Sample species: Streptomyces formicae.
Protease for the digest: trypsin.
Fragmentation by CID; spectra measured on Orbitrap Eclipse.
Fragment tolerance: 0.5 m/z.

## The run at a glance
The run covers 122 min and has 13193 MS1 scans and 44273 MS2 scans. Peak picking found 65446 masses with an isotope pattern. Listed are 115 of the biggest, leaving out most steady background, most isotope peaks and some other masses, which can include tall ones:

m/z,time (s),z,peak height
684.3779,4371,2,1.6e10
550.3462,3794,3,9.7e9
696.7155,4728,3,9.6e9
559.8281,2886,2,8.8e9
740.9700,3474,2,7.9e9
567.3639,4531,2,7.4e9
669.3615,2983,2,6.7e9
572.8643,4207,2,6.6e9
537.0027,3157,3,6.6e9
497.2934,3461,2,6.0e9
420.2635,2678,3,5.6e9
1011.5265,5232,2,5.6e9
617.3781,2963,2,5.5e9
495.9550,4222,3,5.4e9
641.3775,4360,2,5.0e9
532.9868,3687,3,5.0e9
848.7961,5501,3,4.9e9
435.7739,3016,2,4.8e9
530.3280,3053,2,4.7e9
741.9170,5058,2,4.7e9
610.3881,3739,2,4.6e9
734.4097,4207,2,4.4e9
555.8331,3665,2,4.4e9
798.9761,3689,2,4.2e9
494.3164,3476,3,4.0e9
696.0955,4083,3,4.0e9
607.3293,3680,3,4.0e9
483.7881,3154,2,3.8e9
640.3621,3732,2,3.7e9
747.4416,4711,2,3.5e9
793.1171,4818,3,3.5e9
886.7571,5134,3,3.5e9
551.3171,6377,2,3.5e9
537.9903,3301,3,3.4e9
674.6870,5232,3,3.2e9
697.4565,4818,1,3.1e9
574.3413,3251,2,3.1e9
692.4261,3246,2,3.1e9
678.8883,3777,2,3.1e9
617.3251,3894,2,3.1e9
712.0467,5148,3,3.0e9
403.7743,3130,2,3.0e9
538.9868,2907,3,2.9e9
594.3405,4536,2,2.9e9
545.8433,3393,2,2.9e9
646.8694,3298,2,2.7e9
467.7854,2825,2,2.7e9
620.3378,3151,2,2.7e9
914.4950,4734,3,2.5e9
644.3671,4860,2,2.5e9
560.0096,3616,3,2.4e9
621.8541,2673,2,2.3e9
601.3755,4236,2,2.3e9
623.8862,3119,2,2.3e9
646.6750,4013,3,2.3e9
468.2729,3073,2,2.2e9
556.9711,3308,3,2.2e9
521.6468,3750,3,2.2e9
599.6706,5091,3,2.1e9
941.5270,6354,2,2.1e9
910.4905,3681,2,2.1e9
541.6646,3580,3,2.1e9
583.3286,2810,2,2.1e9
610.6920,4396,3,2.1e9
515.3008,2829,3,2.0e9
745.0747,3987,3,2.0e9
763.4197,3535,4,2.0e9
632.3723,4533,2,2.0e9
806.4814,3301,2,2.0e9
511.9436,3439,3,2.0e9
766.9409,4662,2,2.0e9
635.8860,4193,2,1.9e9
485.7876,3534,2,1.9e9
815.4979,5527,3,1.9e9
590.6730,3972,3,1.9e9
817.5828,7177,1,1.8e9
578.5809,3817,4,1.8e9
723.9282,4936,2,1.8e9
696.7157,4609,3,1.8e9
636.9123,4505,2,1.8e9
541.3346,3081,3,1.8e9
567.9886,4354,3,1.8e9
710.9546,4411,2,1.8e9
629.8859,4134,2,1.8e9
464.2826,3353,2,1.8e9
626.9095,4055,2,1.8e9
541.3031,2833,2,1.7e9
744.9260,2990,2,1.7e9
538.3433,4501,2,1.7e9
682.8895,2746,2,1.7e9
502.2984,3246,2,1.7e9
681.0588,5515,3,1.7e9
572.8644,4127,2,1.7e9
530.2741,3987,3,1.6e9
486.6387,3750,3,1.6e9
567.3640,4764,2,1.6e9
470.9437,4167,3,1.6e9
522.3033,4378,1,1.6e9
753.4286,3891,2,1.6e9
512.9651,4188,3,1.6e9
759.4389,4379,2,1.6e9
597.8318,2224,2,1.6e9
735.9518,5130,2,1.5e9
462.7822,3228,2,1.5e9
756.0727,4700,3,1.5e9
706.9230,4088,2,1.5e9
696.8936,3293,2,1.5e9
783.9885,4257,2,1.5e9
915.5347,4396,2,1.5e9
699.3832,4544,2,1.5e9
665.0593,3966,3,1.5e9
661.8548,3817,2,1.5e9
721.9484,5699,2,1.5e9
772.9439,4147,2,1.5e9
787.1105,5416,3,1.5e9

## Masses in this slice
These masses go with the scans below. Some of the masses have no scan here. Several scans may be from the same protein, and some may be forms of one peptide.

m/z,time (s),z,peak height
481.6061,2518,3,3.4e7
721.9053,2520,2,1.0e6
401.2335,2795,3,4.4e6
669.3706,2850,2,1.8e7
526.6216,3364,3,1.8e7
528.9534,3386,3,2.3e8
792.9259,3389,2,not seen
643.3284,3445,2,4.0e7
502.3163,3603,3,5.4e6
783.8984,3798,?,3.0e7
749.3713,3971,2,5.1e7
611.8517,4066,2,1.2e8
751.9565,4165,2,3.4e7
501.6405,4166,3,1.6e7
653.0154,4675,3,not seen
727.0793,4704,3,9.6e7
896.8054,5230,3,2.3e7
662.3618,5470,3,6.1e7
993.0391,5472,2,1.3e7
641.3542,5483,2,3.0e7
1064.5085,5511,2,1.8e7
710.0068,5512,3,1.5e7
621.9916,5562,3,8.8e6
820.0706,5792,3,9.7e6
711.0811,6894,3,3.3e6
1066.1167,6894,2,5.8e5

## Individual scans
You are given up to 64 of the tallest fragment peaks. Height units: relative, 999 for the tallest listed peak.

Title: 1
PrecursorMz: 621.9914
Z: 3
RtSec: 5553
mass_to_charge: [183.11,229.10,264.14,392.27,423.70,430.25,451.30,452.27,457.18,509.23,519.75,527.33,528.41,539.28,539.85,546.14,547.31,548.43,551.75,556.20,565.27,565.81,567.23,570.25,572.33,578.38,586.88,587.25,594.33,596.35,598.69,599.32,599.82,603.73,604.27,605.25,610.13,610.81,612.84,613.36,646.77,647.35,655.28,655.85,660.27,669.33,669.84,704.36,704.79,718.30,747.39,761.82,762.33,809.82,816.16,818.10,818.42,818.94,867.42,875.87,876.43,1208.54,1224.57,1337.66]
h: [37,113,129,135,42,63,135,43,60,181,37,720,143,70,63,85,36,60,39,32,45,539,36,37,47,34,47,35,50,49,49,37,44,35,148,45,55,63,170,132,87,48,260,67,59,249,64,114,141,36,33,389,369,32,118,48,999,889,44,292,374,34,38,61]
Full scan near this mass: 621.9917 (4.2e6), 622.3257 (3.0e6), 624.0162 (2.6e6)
Possible peptides: {"LDLDDTVEHWLPGVVR": "99%"}
Protein: D-alanyl-D-alanine carboxypeptidase (KY5_2683c, A0A291Q7J8)
Interpreted peaks:
b2 229.10
y5 2+ 264.14
y10-H2O 3+ or y10-NH3 3+ 392.27
y4 430.25
b8 2+ 451.30
b4 457.18
y5-H2O 509.23
b9 2+ 519.75
y5 527.33
y5 isotope 528.41
y14 3+ 546.14
b5 572.33
y10 2+ 596.35
b10-H2O 2+ or b10-NH3 2+ 604.27
b10 2+ 612.84
y11 2+ 646.77
b6-H2O 655.28
b11 2+ 669.33
y12 2+ 704.79
y13 2+ 761.82
y14 2+ 818.42
y15 2+ 876.43
b10 1224.57
b11 1337.66

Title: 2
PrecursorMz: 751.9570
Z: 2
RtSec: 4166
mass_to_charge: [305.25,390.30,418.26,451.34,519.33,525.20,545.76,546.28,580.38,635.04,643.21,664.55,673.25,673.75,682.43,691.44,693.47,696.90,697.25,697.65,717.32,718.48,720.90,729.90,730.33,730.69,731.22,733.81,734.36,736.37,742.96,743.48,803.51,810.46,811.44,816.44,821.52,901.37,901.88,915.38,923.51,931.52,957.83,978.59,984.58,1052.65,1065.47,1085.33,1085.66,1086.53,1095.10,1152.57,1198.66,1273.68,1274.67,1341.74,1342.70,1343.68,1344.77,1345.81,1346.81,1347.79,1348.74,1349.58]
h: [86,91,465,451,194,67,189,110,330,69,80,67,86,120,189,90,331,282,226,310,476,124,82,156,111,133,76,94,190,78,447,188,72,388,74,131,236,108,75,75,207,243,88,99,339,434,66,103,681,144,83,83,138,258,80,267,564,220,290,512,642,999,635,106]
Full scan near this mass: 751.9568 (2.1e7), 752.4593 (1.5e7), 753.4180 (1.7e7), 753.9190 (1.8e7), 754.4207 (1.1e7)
Possible peptides: {"(+304.21)-LTYQLEK(+304.21)": "99%"}
Protein: Transcriptional regulator, MarR family (KY5_5522c, A0A291QFG2)
Interpreted peaks:
a1 390.30
b1 418.26
y1 451.34
b2 519.33
y2 580.38
b3-H2O 664.55
b3 682.43
y3 693.47
p-H2O 2+ 742.96
y4-H2O 803.51
b4 810.46
b4 isotope 811.44
y4 821.52
b5 923.51
y5 984.58
b6 1052.65
y6 1085.66
y6 isotope 1086.53

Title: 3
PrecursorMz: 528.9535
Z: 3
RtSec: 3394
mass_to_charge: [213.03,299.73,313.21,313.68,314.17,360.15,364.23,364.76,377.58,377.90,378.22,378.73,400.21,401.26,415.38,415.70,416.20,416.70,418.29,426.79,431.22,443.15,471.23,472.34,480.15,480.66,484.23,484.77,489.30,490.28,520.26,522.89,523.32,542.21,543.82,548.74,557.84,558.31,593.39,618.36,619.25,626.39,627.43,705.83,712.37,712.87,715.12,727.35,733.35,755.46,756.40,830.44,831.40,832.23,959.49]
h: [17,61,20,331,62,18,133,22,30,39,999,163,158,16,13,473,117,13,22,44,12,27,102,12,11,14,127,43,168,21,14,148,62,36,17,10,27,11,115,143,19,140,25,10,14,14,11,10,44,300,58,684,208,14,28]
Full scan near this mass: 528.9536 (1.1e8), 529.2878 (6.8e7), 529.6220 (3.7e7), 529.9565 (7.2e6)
Possible peptides: {"(+304.21)-LAHEPDFAPGAR": "99%"}
Protein: D-alanyl-D-alanine carboxypeptidase (KY5_2683c, A0A291Q7J8)
Interpreted peaks:
b3 2+ 313.68
b4 2+ 378.22
y4 400.21
y4 isotope 401.26
y8 2+ 415.70
b1 418.29
b5 2+ 426.79
y5 471.23
y5 isotope 472.34
b6 2+ 484.23
b2 489.30
b2 isotope 490.28
p-H2O 3+ 522.89
b7 2+ 557.84
b8 2+ 593.39
y6 618.36
y6 isotope 619.25
b3 626.39
b3 isotope 627.43
y7 733.35
b4 755.46
b4 isotope 756.40
y8 830.44
y8 isotope 831.40
y9 959.49

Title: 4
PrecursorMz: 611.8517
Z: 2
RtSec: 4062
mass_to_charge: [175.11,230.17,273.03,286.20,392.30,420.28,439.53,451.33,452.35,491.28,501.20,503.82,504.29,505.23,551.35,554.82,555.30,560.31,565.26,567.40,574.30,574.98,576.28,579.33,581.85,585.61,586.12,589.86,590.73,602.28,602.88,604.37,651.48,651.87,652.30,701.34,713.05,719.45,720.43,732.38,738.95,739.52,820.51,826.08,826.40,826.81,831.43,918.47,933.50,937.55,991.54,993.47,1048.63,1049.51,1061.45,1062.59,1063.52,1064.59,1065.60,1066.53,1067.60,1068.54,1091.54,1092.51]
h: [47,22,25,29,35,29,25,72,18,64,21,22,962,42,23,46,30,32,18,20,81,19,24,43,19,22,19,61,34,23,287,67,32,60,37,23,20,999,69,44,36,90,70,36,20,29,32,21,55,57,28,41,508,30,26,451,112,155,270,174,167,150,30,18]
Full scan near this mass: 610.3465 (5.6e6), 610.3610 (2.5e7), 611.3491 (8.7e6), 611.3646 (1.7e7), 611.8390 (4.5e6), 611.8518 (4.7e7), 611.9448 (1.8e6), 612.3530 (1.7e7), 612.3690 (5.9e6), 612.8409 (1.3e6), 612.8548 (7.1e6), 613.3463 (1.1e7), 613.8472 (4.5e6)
Possible peptides: {"(+304.21)-SVLDTLDR": "99%"}
Protein: histidine kinase (KY5_1430c, A0A291Q4I7)
Interpreted peaks:
y1 175.11
y2-NH3 273.03
b1 392.30
b2 491.28
y4 504.29
y4 isotope 505.23
y5-NH3 602.28
p-H2O 2+ 602.88
b3 604.37
b4-H2O 701.34
b4 719.45
b4 isotope 720.43
y6 732.38
b5 820.51
y7 831.43
b6 933.50
b7 1048.63
b7 isotope 1049.51

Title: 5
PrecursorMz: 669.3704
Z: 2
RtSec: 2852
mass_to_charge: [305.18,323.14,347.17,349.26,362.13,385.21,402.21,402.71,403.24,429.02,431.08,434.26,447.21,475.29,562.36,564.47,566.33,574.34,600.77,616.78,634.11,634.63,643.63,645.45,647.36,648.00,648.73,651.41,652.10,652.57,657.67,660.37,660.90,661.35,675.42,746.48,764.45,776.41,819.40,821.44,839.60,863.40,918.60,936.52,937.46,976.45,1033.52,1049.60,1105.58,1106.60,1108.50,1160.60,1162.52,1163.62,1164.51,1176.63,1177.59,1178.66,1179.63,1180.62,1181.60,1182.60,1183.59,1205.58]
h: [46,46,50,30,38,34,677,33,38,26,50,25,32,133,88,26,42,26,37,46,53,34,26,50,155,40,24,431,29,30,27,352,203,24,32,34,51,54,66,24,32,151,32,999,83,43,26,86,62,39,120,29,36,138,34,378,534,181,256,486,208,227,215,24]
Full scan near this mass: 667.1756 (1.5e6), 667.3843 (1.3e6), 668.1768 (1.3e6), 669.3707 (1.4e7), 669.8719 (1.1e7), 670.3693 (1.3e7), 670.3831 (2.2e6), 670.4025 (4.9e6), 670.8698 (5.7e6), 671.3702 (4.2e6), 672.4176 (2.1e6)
Possible peptides: {"(+304.21)-GISTTGDLNR": "99%"}
Protein: D-alanyl-D-alanine carboxypeptidase (KY5_2683c, A0A291Q7J8)
Interpreted peaks:
b1 362.13
y3-NH3 385.21
y3 402.21
b2 475.29
b3 562.36
y5 574.34
b4-H2O 645.45
p-H2O 2+ 660.37
y6 675.42
b5-H2O 746.48
b5 764.45
y7 776.41
b6 821.44
y8 863.40
b7 936.52
b7 isotope 937.46
y9 976.45
b8 1049.60
b9 1163.62
b9 isotope 1164.51

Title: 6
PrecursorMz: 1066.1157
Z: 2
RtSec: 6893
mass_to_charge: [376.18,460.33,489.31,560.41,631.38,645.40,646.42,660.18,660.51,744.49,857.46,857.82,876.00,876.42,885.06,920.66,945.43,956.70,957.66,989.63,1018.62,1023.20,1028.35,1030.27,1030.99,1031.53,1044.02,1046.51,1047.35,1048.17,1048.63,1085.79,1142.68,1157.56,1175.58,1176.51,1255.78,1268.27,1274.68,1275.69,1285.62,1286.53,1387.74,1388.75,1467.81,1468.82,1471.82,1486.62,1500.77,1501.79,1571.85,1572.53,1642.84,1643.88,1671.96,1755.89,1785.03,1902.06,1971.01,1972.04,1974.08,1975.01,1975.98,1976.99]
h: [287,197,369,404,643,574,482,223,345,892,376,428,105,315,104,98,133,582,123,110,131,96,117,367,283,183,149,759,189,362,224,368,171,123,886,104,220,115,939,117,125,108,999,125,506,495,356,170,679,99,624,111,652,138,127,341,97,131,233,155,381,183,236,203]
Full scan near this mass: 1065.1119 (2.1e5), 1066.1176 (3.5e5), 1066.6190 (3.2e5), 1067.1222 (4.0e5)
Possible peptides: {"(+304.21)-AIAALLVEGLTDAEIATR": "99%"}
Protein: Regulatory protein (KY5_4239c, A0A291QCN5)
Interpreted peaks:
b1 376.18
y4 460.33
b2 489.31
b3 560.41
b4 631.38
y6 660.51
b5 744.49
b6 857.46
y8 876.42
b7 956.70
b7 isotope 957.66
y9 989.63
y10 1046.51
y10 isotope 1047.35
b8 1085.79
b9 1142.68
y11-H2O 1157.56
y11 1175.58
y11 isotope 1176.51
b10 1255.78
y12 1274.68
y12 isotope 1275.69
y13 1387.74
y13 isotope 1388.75
b12 1471.82
y14 1500.77
y14 isotope 1501.79
y15 1571.85
y16 1642.84
y16 isotope 1643.88
b14 1671.96
y17 1755.89
b15 1785.03

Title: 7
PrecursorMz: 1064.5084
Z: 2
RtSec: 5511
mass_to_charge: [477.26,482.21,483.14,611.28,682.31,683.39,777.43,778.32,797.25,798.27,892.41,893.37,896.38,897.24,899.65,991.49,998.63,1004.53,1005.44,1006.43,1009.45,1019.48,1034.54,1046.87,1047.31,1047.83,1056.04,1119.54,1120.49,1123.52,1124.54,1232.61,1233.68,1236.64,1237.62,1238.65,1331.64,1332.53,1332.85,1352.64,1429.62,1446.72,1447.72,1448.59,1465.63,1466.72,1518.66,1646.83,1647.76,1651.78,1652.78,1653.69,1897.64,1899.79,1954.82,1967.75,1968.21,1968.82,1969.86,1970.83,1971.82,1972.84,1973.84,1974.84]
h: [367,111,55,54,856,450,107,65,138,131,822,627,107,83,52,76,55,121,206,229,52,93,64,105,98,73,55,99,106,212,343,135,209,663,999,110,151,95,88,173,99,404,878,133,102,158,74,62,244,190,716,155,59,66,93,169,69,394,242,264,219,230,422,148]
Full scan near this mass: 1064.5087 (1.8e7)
Possible peptides: {"(+304.21)-GDWNDLGGIVDAEFC(+57.02)R": "99%"}
Protein: D-alanyl-D-alanine carboxypeptidase (KY5_2683c, A0A291Q7J8)
Interpreted peaks:
b2 477.26
y3 482.21
y4 611.28
y5 682.31
y5 isotope 683.39
b4 777.43
b4 isotope 778.32
y6 797.25
b5 892.41
y7 896.38
y8-H2O 991.49
b6 1005.44
y8 1009.45
a7 1034.54
b8 1119.54
y10 1123.52
b9 1232.61
y11 1236.64
b10 1331.64
b10 isotope 1332.53
b11-NH3 1429.62
b11 1446.72
y13 1465.63
b13 1646.83
y14 1651.78

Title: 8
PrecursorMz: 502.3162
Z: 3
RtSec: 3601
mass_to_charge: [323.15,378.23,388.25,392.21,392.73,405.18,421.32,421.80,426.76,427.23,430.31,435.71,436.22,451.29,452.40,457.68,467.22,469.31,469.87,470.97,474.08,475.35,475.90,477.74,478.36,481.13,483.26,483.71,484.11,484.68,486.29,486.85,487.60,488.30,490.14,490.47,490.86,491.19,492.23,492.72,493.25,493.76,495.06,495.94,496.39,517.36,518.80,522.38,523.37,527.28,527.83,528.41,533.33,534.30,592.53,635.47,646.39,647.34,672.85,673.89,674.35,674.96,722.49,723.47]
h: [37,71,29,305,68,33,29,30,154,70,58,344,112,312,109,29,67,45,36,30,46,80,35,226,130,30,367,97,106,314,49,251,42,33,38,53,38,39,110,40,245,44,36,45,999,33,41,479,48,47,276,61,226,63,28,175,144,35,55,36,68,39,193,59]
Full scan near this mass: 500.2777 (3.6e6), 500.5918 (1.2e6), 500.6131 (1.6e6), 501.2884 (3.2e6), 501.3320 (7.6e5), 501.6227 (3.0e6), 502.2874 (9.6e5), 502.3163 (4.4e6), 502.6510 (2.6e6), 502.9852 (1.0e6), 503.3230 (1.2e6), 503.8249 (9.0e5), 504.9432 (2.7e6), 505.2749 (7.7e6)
Possible peptides: {"(+304.21)-VELHSIAK(+304.21)": "99%"}
Protein: histidine kinase (KY5_1430c, A0A291Q4I7)
Interpreted peaks:
b4 2+ 392.21
b5-H2O 2+ 426.76
b5 2+ 435.71
y1 451.29
y1 isotope 452.40
b6-H2O 2+ 483.26
y6 2+ 486.85
b6 2+ 492.23
p-H2O 3+ 496.39
y2 522.38
y2 isotope 523.37
b7 2+ 527.83
b2 533.33
b2 isotope 534.30
y3 635.47
b3 646.39
b3 isotope 647.34
y4 722.49
y4 isotope 723.47

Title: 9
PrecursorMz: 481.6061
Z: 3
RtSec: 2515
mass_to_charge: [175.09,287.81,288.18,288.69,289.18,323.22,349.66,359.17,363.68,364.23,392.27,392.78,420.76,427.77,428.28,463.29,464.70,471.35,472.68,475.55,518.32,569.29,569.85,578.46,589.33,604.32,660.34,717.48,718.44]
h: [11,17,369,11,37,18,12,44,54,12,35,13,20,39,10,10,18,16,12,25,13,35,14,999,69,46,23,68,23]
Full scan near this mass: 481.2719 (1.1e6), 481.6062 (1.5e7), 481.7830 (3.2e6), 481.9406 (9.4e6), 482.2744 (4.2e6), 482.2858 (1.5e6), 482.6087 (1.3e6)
Possible peptides: {"(+304.21)-AAAAHGGTVDLR": "99%"}
Protein: 3-dehydroquinate dehydratase (aroQ, A0A291Q5C3)
Interpreted peaks:
y2 288.18
y7 2+ 359.17
b5 2+ 363.68
b6 2+ 392.27
b7 2+ 420.76
y8 2+ 427.77
p-H2O 3+ 475.55
b10-H2O 2+ 569.29
b10 2+ 578.46
b4 589.33
y6 660.34
y7 717.48
y7 isotope 718.44

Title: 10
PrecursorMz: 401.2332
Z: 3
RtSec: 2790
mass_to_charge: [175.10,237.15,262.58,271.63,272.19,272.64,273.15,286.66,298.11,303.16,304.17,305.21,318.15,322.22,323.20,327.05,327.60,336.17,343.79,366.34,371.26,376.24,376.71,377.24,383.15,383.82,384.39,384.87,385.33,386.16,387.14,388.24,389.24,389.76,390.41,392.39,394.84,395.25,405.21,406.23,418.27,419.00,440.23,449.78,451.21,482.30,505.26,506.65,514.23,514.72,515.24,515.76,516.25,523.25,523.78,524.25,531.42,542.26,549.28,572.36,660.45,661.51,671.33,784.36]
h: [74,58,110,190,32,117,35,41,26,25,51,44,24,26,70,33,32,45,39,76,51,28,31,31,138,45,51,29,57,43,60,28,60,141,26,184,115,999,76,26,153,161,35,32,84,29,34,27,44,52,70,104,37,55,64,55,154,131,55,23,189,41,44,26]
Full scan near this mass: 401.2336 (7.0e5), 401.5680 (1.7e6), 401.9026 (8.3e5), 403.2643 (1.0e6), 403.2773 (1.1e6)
Possible peptides: {"(+304.21)-ILEHTER": "99%"}
Protein: N5,N10-methylenetetrahydromethanopterin reductase-related protein (KY5_6757, A0A291QK15)
Interpreted peaks:
y1 175.10
y4-H2O 2+ or y6 3+ 262.58
y4 2+ 271.63
y2 304.17
y5 2+ 336.17
p-H2O 3+ 395.25
y3 405.21
y3 isotope 406.23
b1 418.27
b5 2+ 449.78
b2 531.42
y4 542.26
b3 660.45
b3 isotope 661.51
y5 671.33
y6 784.36

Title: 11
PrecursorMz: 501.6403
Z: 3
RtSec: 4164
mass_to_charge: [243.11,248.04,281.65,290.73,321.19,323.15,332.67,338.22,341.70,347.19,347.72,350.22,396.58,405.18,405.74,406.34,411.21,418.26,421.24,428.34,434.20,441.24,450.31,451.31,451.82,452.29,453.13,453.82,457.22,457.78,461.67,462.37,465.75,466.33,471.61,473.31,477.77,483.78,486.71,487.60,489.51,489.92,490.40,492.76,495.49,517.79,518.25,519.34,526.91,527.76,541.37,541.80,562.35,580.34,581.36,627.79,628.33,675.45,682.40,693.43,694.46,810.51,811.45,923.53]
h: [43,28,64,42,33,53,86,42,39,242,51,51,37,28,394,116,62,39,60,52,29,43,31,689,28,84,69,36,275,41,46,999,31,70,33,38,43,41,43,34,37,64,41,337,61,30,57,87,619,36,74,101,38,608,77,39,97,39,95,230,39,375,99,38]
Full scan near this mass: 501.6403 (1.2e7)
The same neutral mass as scan 2, in a different charge state and at about the same time. Shared peaks include that scan's b1, b2, b3, b4, b5, y1, y2 and y3.
Possible peptides: {"(+304.21)-LTYQLEK(+304.21)": "99%"}
Protein: Transcriptional regulator, MarR family (KY5_5522c, A0A291QFG2)
Interpreted peaks:
y3 2+ 347.19
b4 2+ 405.74
y4 2+ 411.21
b1 418.26
y1 451.31
b5 2+ 462.37
y5 2+ 492.76
b2 519.34
b6 2+ 526.91
y2-H2O 562.35
y2 580.34
y2 isotope 581.36
y3-H2O 675.45
b3 682.40
y3 693.43
y3 isotope 694.46
b4 810.51
b4 isotope 811.45
b5 923.53

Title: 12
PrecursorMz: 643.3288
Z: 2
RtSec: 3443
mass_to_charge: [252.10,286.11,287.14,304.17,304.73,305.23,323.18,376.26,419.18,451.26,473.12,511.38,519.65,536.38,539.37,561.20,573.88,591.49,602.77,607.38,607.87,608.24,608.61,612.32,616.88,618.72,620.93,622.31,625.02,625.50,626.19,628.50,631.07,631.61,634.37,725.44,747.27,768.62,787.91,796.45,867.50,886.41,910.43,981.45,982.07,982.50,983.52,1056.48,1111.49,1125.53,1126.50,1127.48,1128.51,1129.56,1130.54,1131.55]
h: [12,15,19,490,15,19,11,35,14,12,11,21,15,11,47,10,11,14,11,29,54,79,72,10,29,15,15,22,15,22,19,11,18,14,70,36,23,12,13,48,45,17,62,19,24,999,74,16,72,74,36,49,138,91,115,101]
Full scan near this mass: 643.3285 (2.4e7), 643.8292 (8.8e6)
Possible peptides: {"(+304.21)-AYWAADER": "99%"}
Protein: Transcriptional regulator, GntR family (KY5_7941, A0A291QMM7)
Interpreted peaks:
y2 304.17
b1 376.26
a2 511.38
b2 539.37
p-H2O 2+ 634.37
b3 725.44
y6 747.27
b4 796.45
b5 867.50
y7 910.43
b6 982.50
b6 isotope 983.52
b7 1111.49

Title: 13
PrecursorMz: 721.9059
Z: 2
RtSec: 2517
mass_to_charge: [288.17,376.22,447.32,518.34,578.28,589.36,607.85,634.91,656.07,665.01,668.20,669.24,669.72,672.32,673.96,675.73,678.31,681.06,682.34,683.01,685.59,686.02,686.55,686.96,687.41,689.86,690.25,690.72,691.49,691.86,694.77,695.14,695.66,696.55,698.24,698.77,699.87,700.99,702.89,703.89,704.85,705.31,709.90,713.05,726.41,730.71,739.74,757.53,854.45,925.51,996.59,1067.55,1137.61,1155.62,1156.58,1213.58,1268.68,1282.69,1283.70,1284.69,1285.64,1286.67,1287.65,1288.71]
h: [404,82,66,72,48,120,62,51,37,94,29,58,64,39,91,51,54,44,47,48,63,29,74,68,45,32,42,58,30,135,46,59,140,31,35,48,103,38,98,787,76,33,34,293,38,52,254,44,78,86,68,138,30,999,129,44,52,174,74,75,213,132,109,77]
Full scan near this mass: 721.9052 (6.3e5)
Possible peptides: {"(+304.21)-AAAAHGGTVDLR": "99%"}
Protein: 3-dehydroquinate dehydratase (aroQ, A0A291Q5C3)
Interpreted peaks:
y2 288.17
b1 376.22
b2 447.32
b3 518.34
b4 589.36
p-H2O 2+ 713.05
b5 726.41
y8 854.45
y9 925.51
y10 996.59
y11 1067.55
b10-H2O 1137.61
b10 1155.62
b10 isotope 1156.58
b11 1268.68

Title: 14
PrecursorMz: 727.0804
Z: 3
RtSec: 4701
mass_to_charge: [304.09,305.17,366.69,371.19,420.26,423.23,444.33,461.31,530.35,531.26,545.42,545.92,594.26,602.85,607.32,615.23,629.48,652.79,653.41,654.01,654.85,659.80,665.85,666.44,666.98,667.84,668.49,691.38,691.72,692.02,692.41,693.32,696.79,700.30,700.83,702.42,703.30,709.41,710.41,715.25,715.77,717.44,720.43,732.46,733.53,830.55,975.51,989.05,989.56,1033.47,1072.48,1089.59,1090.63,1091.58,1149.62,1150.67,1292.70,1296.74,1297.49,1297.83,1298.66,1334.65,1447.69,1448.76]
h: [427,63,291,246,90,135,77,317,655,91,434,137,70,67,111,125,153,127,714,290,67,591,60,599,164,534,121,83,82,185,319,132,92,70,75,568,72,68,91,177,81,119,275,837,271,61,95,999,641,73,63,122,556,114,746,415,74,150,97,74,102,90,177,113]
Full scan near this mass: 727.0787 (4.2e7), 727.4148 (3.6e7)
Possible peptides: {"(+304.21)-NTSLPGTDPFLPK(+304.21)PS": "99%"}
Protein: D-alanyl-D-alanine carboxypeptidase (KY5_2683c, A0A291Q7J8)
Interpreted peaks:
y4 2+ 366.69
y5 2+ 423.23
y7 2+ 545.42
y8 2+ 602.85
b3 607.32
y9 2+ 653.41
b10 2+ 667.84
b4-H2O 702.42
b4-H2O isotope 703.30
b4 720.43
y4 732.46
y4 isotope 733.53
y13 2+ 830.55
b7 975.51
b13 2+ 989.05
y7 1089.59
b8 1090.63
b8 isotope 1091.58
b10 1334.65
b11 1447.69
b11 isotope 1448.76

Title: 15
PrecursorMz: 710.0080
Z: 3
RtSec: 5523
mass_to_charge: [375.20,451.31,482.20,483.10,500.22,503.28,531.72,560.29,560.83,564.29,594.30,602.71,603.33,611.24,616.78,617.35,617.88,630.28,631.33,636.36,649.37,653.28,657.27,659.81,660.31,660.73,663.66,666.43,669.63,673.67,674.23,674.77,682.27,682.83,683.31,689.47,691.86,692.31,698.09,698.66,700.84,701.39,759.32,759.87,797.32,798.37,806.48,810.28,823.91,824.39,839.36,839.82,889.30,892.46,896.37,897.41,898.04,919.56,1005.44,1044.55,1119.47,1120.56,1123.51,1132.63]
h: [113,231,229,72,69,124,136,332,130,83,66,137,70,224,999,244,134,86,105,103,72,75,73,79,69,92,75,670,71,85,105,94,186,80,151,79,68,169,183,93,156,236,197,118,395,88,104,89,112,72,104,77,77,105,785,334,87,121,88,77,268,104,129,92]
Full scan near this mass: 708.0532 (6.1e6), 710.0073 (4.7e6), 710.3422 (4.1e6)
Same neutral mass as scan 7, at another charge and at about the same time. The peaks in common include that scan's b6, b8, y3, y4, y5, y6, y7 and y10.
Possible peptides: {"(+304.21)-GDWNDLGGIVDAEFC(+57.02)R": "99%"}
Protein: D-alanyl-D-alanine carboxypeptidase (KY5_2683c, A0A291Q7J8)
Interpreted peaks:
y3 482.20
y3 isotope 483.10
b8 2+ 560.29
y4-NH3 594.30
y4 611.24
b9 2+ 616.78
b10-H2O 2+ 657.27
b10 2+ 666.43
y5 682.27
b12 2+ 759.87
y6 797.32
y6 isotope 798.37
b13 2+ 823.91
b5 892.46
y7 896.37
b6 1005.44
b7-H2O 1044.55
b8 1119.47
b8 isotope 1120.56
y10 1123.51

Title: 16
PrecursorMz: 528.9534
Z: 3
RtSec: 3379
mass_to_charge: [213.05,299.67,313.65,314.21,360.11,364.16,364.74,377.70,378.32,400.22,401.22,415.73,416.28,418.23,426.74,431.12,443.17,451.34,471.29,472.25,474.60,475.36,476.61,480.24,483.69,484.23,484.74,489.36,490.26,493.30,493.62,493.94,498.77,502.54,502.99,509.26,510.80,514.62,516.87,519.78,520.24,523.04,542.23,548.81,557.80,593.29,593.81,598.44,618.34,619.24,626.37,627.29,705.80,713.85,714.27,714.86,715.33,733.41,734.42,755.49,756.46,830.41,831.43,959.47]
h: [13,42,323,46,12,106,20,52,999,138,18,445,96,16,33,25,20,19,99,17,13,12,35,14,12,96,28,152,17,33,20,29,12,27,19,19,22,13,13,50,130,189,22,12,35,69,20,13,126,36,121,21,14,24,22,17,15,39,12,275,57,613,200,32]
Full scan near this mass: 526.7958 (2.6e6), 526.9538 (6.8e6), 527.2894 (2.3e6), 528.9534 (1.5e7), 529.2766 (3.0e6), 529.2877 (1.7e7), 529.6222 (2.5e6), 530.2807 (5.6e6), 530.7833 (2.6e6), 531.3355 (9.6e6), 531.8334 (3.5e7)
Same precursor as scan 3 and at about the same time. Recurring here: that scan's b8 2+, y4, y5, y6, y7, y8, y8 2+ and y9.
Possible peptides: {"(+304.21)-LAHEPDFAPGAR": "99%"}
Protein: D-alanyl-D-alanine carboxypeptidase (KY5_2683c, A0A291Q7J8)
Interpreted peaks:
b3 2+ 313.65
b4 2+ 378.32
y4 400.22
y4 isotope 401.22
y8 2+ 415.73
b5 2+ 426.74
y5 471.29
y5 isotope 472.25
b6 2+ 484.23
b2 489.36
b2 isotope 490.26
p-H2O 3+ 523.04
b7 2+ 557.80
b8 2+ 593.29
y6 618.34
y6 isotope 619.24
b3 626.37
b3 isotope 627.29
y7 733.41
y7 isotope 734.42
b4 755.49
b4 isotope 756.46
y8 830.41
y8 isotope 831.43
y9 959.47

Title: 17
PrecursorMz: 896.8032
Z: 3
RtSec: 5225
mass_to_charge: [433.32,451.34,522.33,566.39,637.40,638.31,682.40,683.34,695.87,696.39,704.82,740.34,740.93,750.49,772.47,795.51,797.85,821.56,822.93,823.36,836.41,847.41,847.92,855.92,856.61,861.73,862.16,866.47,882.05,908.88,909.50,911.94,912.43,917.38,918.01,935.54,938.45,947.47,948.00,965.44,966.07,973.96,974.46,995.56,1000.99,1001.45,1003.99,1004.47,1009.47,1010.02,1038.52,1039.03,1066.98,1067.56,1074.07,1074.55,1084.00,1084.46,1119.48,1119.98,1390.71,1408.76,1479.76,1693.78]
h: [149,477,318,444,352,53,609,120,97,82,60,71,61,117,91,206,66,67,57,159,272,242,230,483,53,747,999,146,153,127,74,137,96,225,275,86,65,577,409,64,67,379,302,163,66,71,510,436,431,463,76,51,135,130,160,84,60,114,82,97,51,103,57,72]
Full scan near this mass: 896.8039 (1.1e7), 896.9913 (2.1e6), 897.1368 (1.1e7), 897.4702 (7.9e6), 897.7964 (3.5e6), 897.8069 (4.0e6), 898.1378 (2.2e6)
Possible peptides: {"(+304.21)-QPEIYGSDTLADVEALC(+57.02)AK(+304.21)": "99%"}
Protein: 3-dehydroquinate dehydratase (aroQ, A0A291Q5C3)
Interpreted peaks:
b1 433.32
y1 451.34
y2 522.33
y3 682.40
y3 isotope 683.34
b10-H2O 2+ 695.87
b10 2+ 704.82
b11 2+ 740.34
b4 772.47
y4 795.51
b12 2+ 797.85
b13 2+ 847.41
y5 866.47
b14 2+ 911.94
b5 935.54
b15-H2O 2+ 938.45
b15 2+ 947.47
b6-H2O 974.46
y6 995.56
b16 2+ 1003.99
b17 2+ 1084.46
b18 2+ 1119.48
b10-H2O 1390.71
b10 1408.76
b11 1479.76
b13 1693.78

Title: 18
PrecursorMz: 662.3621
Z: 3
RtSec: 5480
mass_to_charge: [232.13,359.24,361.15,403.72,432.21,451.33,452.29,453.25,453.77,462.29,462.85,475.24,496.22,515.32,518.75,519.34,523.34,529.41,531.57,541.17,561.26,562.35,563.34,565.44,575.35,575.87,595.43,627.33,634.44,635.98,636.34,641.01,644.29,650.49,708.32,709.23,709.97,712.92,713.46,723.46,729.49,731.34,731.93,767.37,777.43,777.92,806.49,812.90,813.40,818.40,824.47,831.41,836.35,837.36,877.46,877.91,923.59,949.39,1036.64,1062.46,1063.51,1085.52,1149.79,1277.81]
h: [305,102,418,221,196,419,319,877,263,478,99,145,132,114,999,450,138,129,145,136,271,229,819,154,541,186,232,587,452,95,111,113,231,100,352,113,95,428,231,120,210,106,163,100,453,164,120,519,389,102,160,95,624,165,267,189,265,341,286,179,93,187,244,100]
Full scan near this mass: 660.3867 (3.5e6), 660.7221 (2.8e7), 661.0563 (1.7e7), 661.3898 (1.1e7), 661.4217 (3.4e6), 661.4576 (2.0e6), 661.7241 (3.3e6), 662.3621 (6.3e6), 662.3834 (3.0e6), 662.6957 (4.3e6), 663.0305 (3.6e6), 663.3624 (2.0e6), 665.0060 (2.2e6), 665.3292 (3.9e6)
Possible peptides: {"(+304.21)-TFVATVLLQM(+15.99)EAEGR": "99%"}
Protein: D-alanyl-D-alanine carboxypeptidase (KY5_2683c, A0A291Q7J8)
Interpreted peaks:
y2 232.13
y3 361.15
y4 432.21
y8 2+ 475.24
b7 2+ 518.75
y5 561.26
b8 2+ 575.35
y6 708.32
y6 isotope 709.23
b10 2+ 712.92
b4 723.46
b11 2+ 777.43
b5-H2O 806.49
b12 2+ 812.90
b5 824.47
y7 836.35
y7 isotope 837.36
b13 2+ 877.46
b6 923.59
y8 949.39
b7 1036.64
y9 1062.46
y9 isotope 1063.51
b8 1149.79
b9 1277.81

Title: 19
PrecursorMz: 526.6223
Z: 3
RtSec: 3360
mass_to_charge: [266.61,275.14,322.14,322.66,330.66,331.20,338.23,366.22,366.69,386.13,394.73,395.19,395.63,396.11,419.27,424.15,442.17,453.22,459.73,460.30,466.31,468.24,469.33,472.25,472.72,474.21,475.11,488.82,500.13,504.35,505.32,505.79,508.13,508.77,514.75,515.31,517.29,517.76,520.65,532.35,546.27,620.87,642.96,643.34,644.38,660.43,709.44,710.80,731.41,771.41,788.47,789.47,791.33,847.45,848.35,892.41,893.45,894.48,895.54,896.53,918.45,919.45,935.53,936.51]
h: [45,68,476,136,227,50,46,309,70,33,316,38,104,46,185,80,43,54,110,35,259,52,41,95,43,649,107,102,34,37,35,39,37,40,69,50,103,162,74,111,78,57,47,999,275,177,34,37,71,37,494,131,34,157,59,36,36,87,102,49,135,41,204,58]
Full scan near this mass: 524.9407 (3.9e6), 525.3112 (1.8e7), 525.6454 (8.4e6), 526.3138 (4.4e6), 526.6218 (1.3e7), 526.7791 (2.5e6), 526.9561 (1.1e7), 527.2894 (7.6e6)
Possible peptides: {"(+304.21)-NLQAGFPAHRY": "99%"}
Protein: D-alanyl-D-alanine carboxypeptidase (KY5_2683c, A0A291Q7J8)
Interpreted peaks:
y5 2+ 322.14
b3 2+ 330.66
y2 338.23
b4 2+ 366.22
b5 2+ 394.73
b1 419.27
b10 3+ 466.31
b6 2+ 468.24
a2 504.35
b7 2+ 517.29
b2 532.35
y4 546.27
b9 2+ 620.87
y5 643.34
y5 isotope 644.38
b3 660.43
b4 731.41
b5 788.47
b5 isotope 789.47
y7 847.45
y7 isotope 848.35
y8 918.45
y8 isotope 919.45
b6 935.53
b6 isotope 936.51

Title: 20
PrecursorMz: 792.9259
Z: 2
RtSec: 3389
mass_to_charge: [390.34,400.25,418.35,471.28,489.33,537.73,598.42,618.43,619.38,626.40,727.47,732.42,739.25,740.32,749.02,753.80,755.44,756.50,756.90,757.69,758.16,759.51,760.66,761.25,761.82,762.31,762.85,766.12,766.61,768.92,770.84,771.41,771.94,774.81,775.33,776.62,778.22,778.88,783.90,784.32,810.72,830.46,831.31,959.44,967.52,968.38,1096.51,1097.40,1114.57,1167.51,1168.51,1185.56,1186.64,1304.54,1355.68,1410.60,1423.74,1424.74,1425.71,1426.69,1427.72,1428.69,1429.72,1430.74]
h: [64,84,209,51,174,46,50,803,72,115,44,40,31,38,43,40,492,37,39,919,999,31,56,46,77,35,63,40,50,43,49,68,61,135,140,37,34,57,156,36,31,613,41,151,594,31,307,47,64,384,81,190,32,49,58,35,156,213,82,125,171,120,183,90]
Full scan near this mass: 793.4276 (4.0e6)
The same neutral mass as scan 16, in a different charge state and at about the same time. Recurring here: that scan's b2, b3, b4, y4, y6, y8 and y9.
Possible peptides: {"(+304.21)-LAHEPDFAPGAR": "99%"}
Protein: D-alanyl-D-alanine carboxypeptidase (KY5_2683c, A0A291Q7J8)
Interpreted peaks:
a1 390.34
y4 400.25
b1 418.35
b2 489.33
a3 598.42
y6 618.43
y6 isotope 619.38
b3 626.40
a4 727.47
b4 755.44
b4 isotope 756.50
p-H2O 2+ 783.90
y8 830.46
y8 isotope 831.31
y9 959.44
b6 967.52
b6 isotope 968.38
y10 1096.51
y10 isotope 1097.40
b7 1114.57
y11 1167.51
y11 isotope 1168.51
b8 1185.56
b8 isotope 1186.64
b11 1410.60

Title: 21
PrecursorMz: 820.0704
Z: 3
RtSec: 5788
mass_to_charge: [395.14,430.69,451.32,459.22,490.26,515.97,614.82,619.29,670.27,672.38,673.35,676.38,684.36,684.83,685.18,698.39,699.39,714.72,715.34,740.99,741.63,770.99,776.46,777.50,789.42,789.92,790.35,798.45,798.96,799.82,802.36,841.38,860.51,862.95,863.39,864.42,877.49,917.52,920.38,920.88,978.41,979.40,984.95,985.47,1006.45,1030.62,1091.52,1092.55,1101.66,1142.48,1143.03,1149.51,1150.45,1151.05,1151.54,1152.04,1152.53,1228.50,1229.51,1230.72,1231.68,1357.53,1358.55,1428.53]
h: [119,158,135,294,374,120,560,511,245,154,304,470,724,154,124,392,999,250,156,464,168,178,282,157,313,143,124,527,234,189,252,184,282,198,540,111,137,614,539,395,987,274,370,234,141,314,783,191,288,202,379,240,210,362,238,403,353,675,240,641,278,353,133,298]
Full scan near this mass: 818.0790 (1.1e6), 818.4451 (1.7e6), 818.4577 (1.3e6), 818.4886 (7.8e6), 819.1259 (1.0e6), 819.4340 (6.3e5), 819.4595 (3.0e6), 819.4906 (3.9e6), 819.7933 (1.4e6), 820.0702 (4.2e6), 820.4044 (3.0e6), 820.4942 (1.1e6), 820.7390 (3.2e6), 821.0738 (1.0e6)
Possible peptides: {"(+304.21)-NAWLAGLAEHLDEDEWER": "99%"}
Protein: Transcriptional regulator, MarR family (KY5_3616c, A0A291QB09)
Interpreted peaks:
y3 or b2 490.26
b7 2+ 515.97
y9 2+ 614.82
y4 619.29
y10-H2O 2+ 670.27
b3 676.38
b10 2+ 684.36
y11 2+ 714.72
b11 2+ 740.99
b4 789.42
b12-NH3 2+ or b12-H2O 2+ 789.92
b12 2+ 798.45
b5 860.51
b13 2+ 862.95
y6 863.39
y6 isotope 864.42
b6 917.52
b14 2+ 920.38
y7 978.41
y7 isotope 979.40
y16 2+ or b15 2+ 984.95
b7 1030.62
y8 1091.52
y8 isotope 1092.55
b8 1101.66
b17 2+ 1143.03
y9 1228.50
y9 isotope 1229.51
b9 1230.72
b9 isotope 1231.68
y10 1357.53
y10 isotope 1358.55
y11 1428.53

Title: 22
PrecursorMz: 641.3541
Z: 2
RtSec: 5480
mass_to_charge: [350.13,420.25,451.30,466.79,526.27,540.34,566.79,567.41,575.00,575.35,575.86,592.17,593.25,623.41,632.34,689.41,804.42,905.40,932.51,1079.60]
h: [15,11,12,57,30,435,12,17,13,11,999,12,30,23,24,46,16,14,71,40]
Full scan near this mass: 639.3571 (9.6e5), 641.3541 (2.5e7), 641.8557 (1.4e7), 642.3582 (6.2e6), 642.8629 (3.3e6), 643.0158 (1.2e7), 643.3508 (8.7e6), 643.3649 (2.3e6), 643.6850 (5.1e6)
Possible peptides: {"(+304.21)-DLGVDQFAL": "99%"}
Protein: N5,N10-methylenetetrahydromethanopterin reductase-related protein (KY5_6757, A0A291QK15)
Interpreted peaks:
b1 420.25
y5 593.25
p-H2O 2+ 632.34
b4 689.41
b5 804.42
b6 932.51
b7 1079.60

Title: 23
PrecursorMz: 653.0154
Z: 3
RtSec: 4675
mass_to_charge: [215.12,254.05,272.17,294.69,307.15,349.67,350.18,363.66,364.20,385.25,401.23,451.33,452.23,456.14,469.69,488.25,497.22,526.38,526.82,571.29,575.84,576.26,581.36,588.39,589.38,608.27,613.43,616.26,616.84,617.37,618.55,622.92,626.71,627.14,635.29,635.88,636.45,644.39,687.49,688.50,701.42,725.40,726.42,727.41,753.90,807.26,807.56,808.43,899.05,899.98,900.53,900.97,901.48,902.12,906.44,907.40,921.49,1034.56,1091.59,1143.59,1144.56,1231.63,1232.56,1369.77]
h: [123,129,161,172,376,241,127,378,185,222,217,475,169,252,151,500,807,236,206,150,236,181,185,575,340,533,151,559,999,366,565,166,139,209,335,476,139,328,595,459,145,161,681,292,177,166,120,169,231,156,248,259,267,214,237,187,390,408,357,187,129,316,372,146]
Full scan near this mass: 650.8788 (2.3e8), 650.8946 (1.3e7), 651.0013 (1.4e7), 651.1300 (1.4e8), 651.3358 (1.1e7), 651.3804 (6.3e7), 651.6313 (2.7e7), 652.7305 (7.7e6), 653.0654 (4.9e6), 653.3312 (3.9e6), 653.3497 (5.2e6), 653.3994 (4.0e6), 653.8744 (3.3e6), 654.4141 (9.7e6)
Possible peptides: {"(+304.21)-HNGLPDIVTDLESSR": "99%"}
Protein: N-acetyltransferase domain-containing protein (KY5_0925c, A0A291Q351)
Interpreted peaks:
b3 2+ 307.15
b4 2+ 363.66
b6 2+ 469.69
b7 2+ 526.38
b8 2+ 575.84
b3 613.43
y11 2+ 616.26
b9 2+ 626.71
y13 2+ 701.42
b4 726.42
b4 isotope 727.41
y7 807.26
y8 906.44
b6-NH3 921.49
y11 1231.63

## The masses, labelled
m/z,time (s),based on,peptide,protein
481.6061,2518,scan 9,(+304.21)-AAAAHGGTVDLR,aroQ
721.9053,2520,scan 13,(+304.21)-AAAAHGGTVDLR,aroQ
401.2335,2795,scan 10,(+304.21)-ILEHTER,"N5,N10-methylenetetrahydromethanopterin reductase-related protein (A0A291QK15)"
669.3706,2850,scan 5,(+304.21)-GISTTGDLNR,D-alanyl-D-alanine carboxypeptidase (A0A291Q7J8)
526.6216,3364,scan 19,(+304.21)-NLQAGFPAHRY,D-alanyl-D-alanine carboxypeptidase (A0A291Q7J8)
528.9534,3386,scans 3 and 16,(+304.21)-LAHEPDFAPGAR,D-alanyl-D-alanine carboxypeptidase (A0A291Q7J8)
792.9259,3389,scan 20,(+304.21)-LAHEPDFAPGAR,D-alanyl-D-alanine carboxypeptidase (A0A291Q7J8)
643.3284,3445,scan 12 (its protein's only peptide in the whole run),(+304.21)-AYWAADER,"Transcriptional regulator, GntR family (A0A291QMM7) (rests on one peptide)"
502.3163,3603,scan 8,(+304.21)-VELHSIAK(+304.21),histidine kinase (A0A291Q4I7)
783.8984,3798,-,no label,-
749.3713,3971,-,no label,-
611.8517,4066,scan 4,(+304.21)-SVLDTLDR,histidine kinase (A0A291Q4I7)
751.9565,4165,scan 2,(+304.21)-LTYQLEK(+304.21),"Transcriptional regulator, MarR family (A0A291QFG2)"
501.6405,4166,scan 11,(+304.21)-LTYQLEK(+304.21),"Transcriptional regulator, MarR family (A0A291QFG2)"
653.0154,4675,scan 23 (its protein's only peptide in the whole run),(+304.21)-HNGLPDIVTDLESSR,N-acetyltransferase domain-containing protein (A0A291Q351) (rests on one peptide)
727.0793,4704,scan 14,(+304.21)-NTSLPGTDPFLPK(+304.21)PS,D-alanyl-D-alanine carboxypeptidase (A0A291Q7J8)
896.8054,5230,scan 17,(+304.21)-QPEIYGSDTLADVEALC(+57.02)AK(+304.21),aroQ
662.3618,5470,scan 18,(+304.21)-TFVATVLLQM(+15.99)EAEGR,D-alanyl-D-alanine carboxypeptidase (A0A291Q7J8)
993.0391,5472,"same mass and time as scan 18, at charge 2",(+304.21)-TFVATVLLQM(+15.99)EAEGR,D-alanyl-D-alanine carboxypeptidase (A0A291Q7J8)
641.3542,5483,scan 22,(+304.21)-DLGVDQFAL,"N5,N10-methylenetetrahydromethanopterin reductase-related protein (A0A291QK15)"
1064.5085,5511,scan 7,(+304.21)-GDWNDLGGIVDAEFC(+57.02)R,D-alanyl-D-alanine carboxypeptidase (A0A291Q7J8)
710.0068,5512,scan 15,(+304.21)-GDWNDLGGIVDAEFC(+57.02)R,D-alanyl-D-alanine carboxypeptidase (A0A291Q7J8)
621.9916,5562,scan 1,LDLDDTVEHWLPGVVR,D-alanyl-D-alanine carboxypeptidase (A0A291Q7J8)
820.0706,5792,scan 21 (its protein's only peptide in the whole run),(+304.21)-NAWLAGLAEHLDEDEWER,"Transcriptional regulator, MarR family (A0A291QB09) (rests on one peptide)"
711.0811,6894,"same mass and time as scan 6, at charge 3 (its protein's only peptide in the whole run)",(+304.21)-AIAALLVEGLTDAEIATR,Regulatory protein (A0A291QCN5) (rests on one peptide)
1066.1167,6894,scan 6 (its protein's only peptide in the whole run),(+304.21)-AIAALLVEGLTDAEIATR,Regulatory protein (A0A291QCN5) (rests on one peptide)

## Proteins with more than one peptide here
- Scans 1, 3, 5, 7, 14, 15, 16, 18, 19 and 20: 7 peptides of D-alanyl-D-alanine carboxypeptidase (KY5_2683c, A0A291Q7J8). These scans cover residues 94-124, 158-168, 181-192, 231-245, 278-287 and 366-381 of its 396 residues.
- Scans 4 and 8: 2 peptides of histidine kinase (KY5_1430c, A0A291Q4I7). These scans cover residues 143-150 and 249-256 of its 541 residues.
- Scans 9, 13 and 17: 2 peptides of 3-dehydroquinate dehydratase (aroQ, A0A291Q5C3). These scans cover residues 25-55 of its 154 residues.
- Scans 10 and 22: 2 peptides of N5,N10-methylenetetrahydromethanopterin reductase-related protein (KY5_6757, A0A291QK15). These scans cover residues 50-56 and 301-309 of its 332 residues.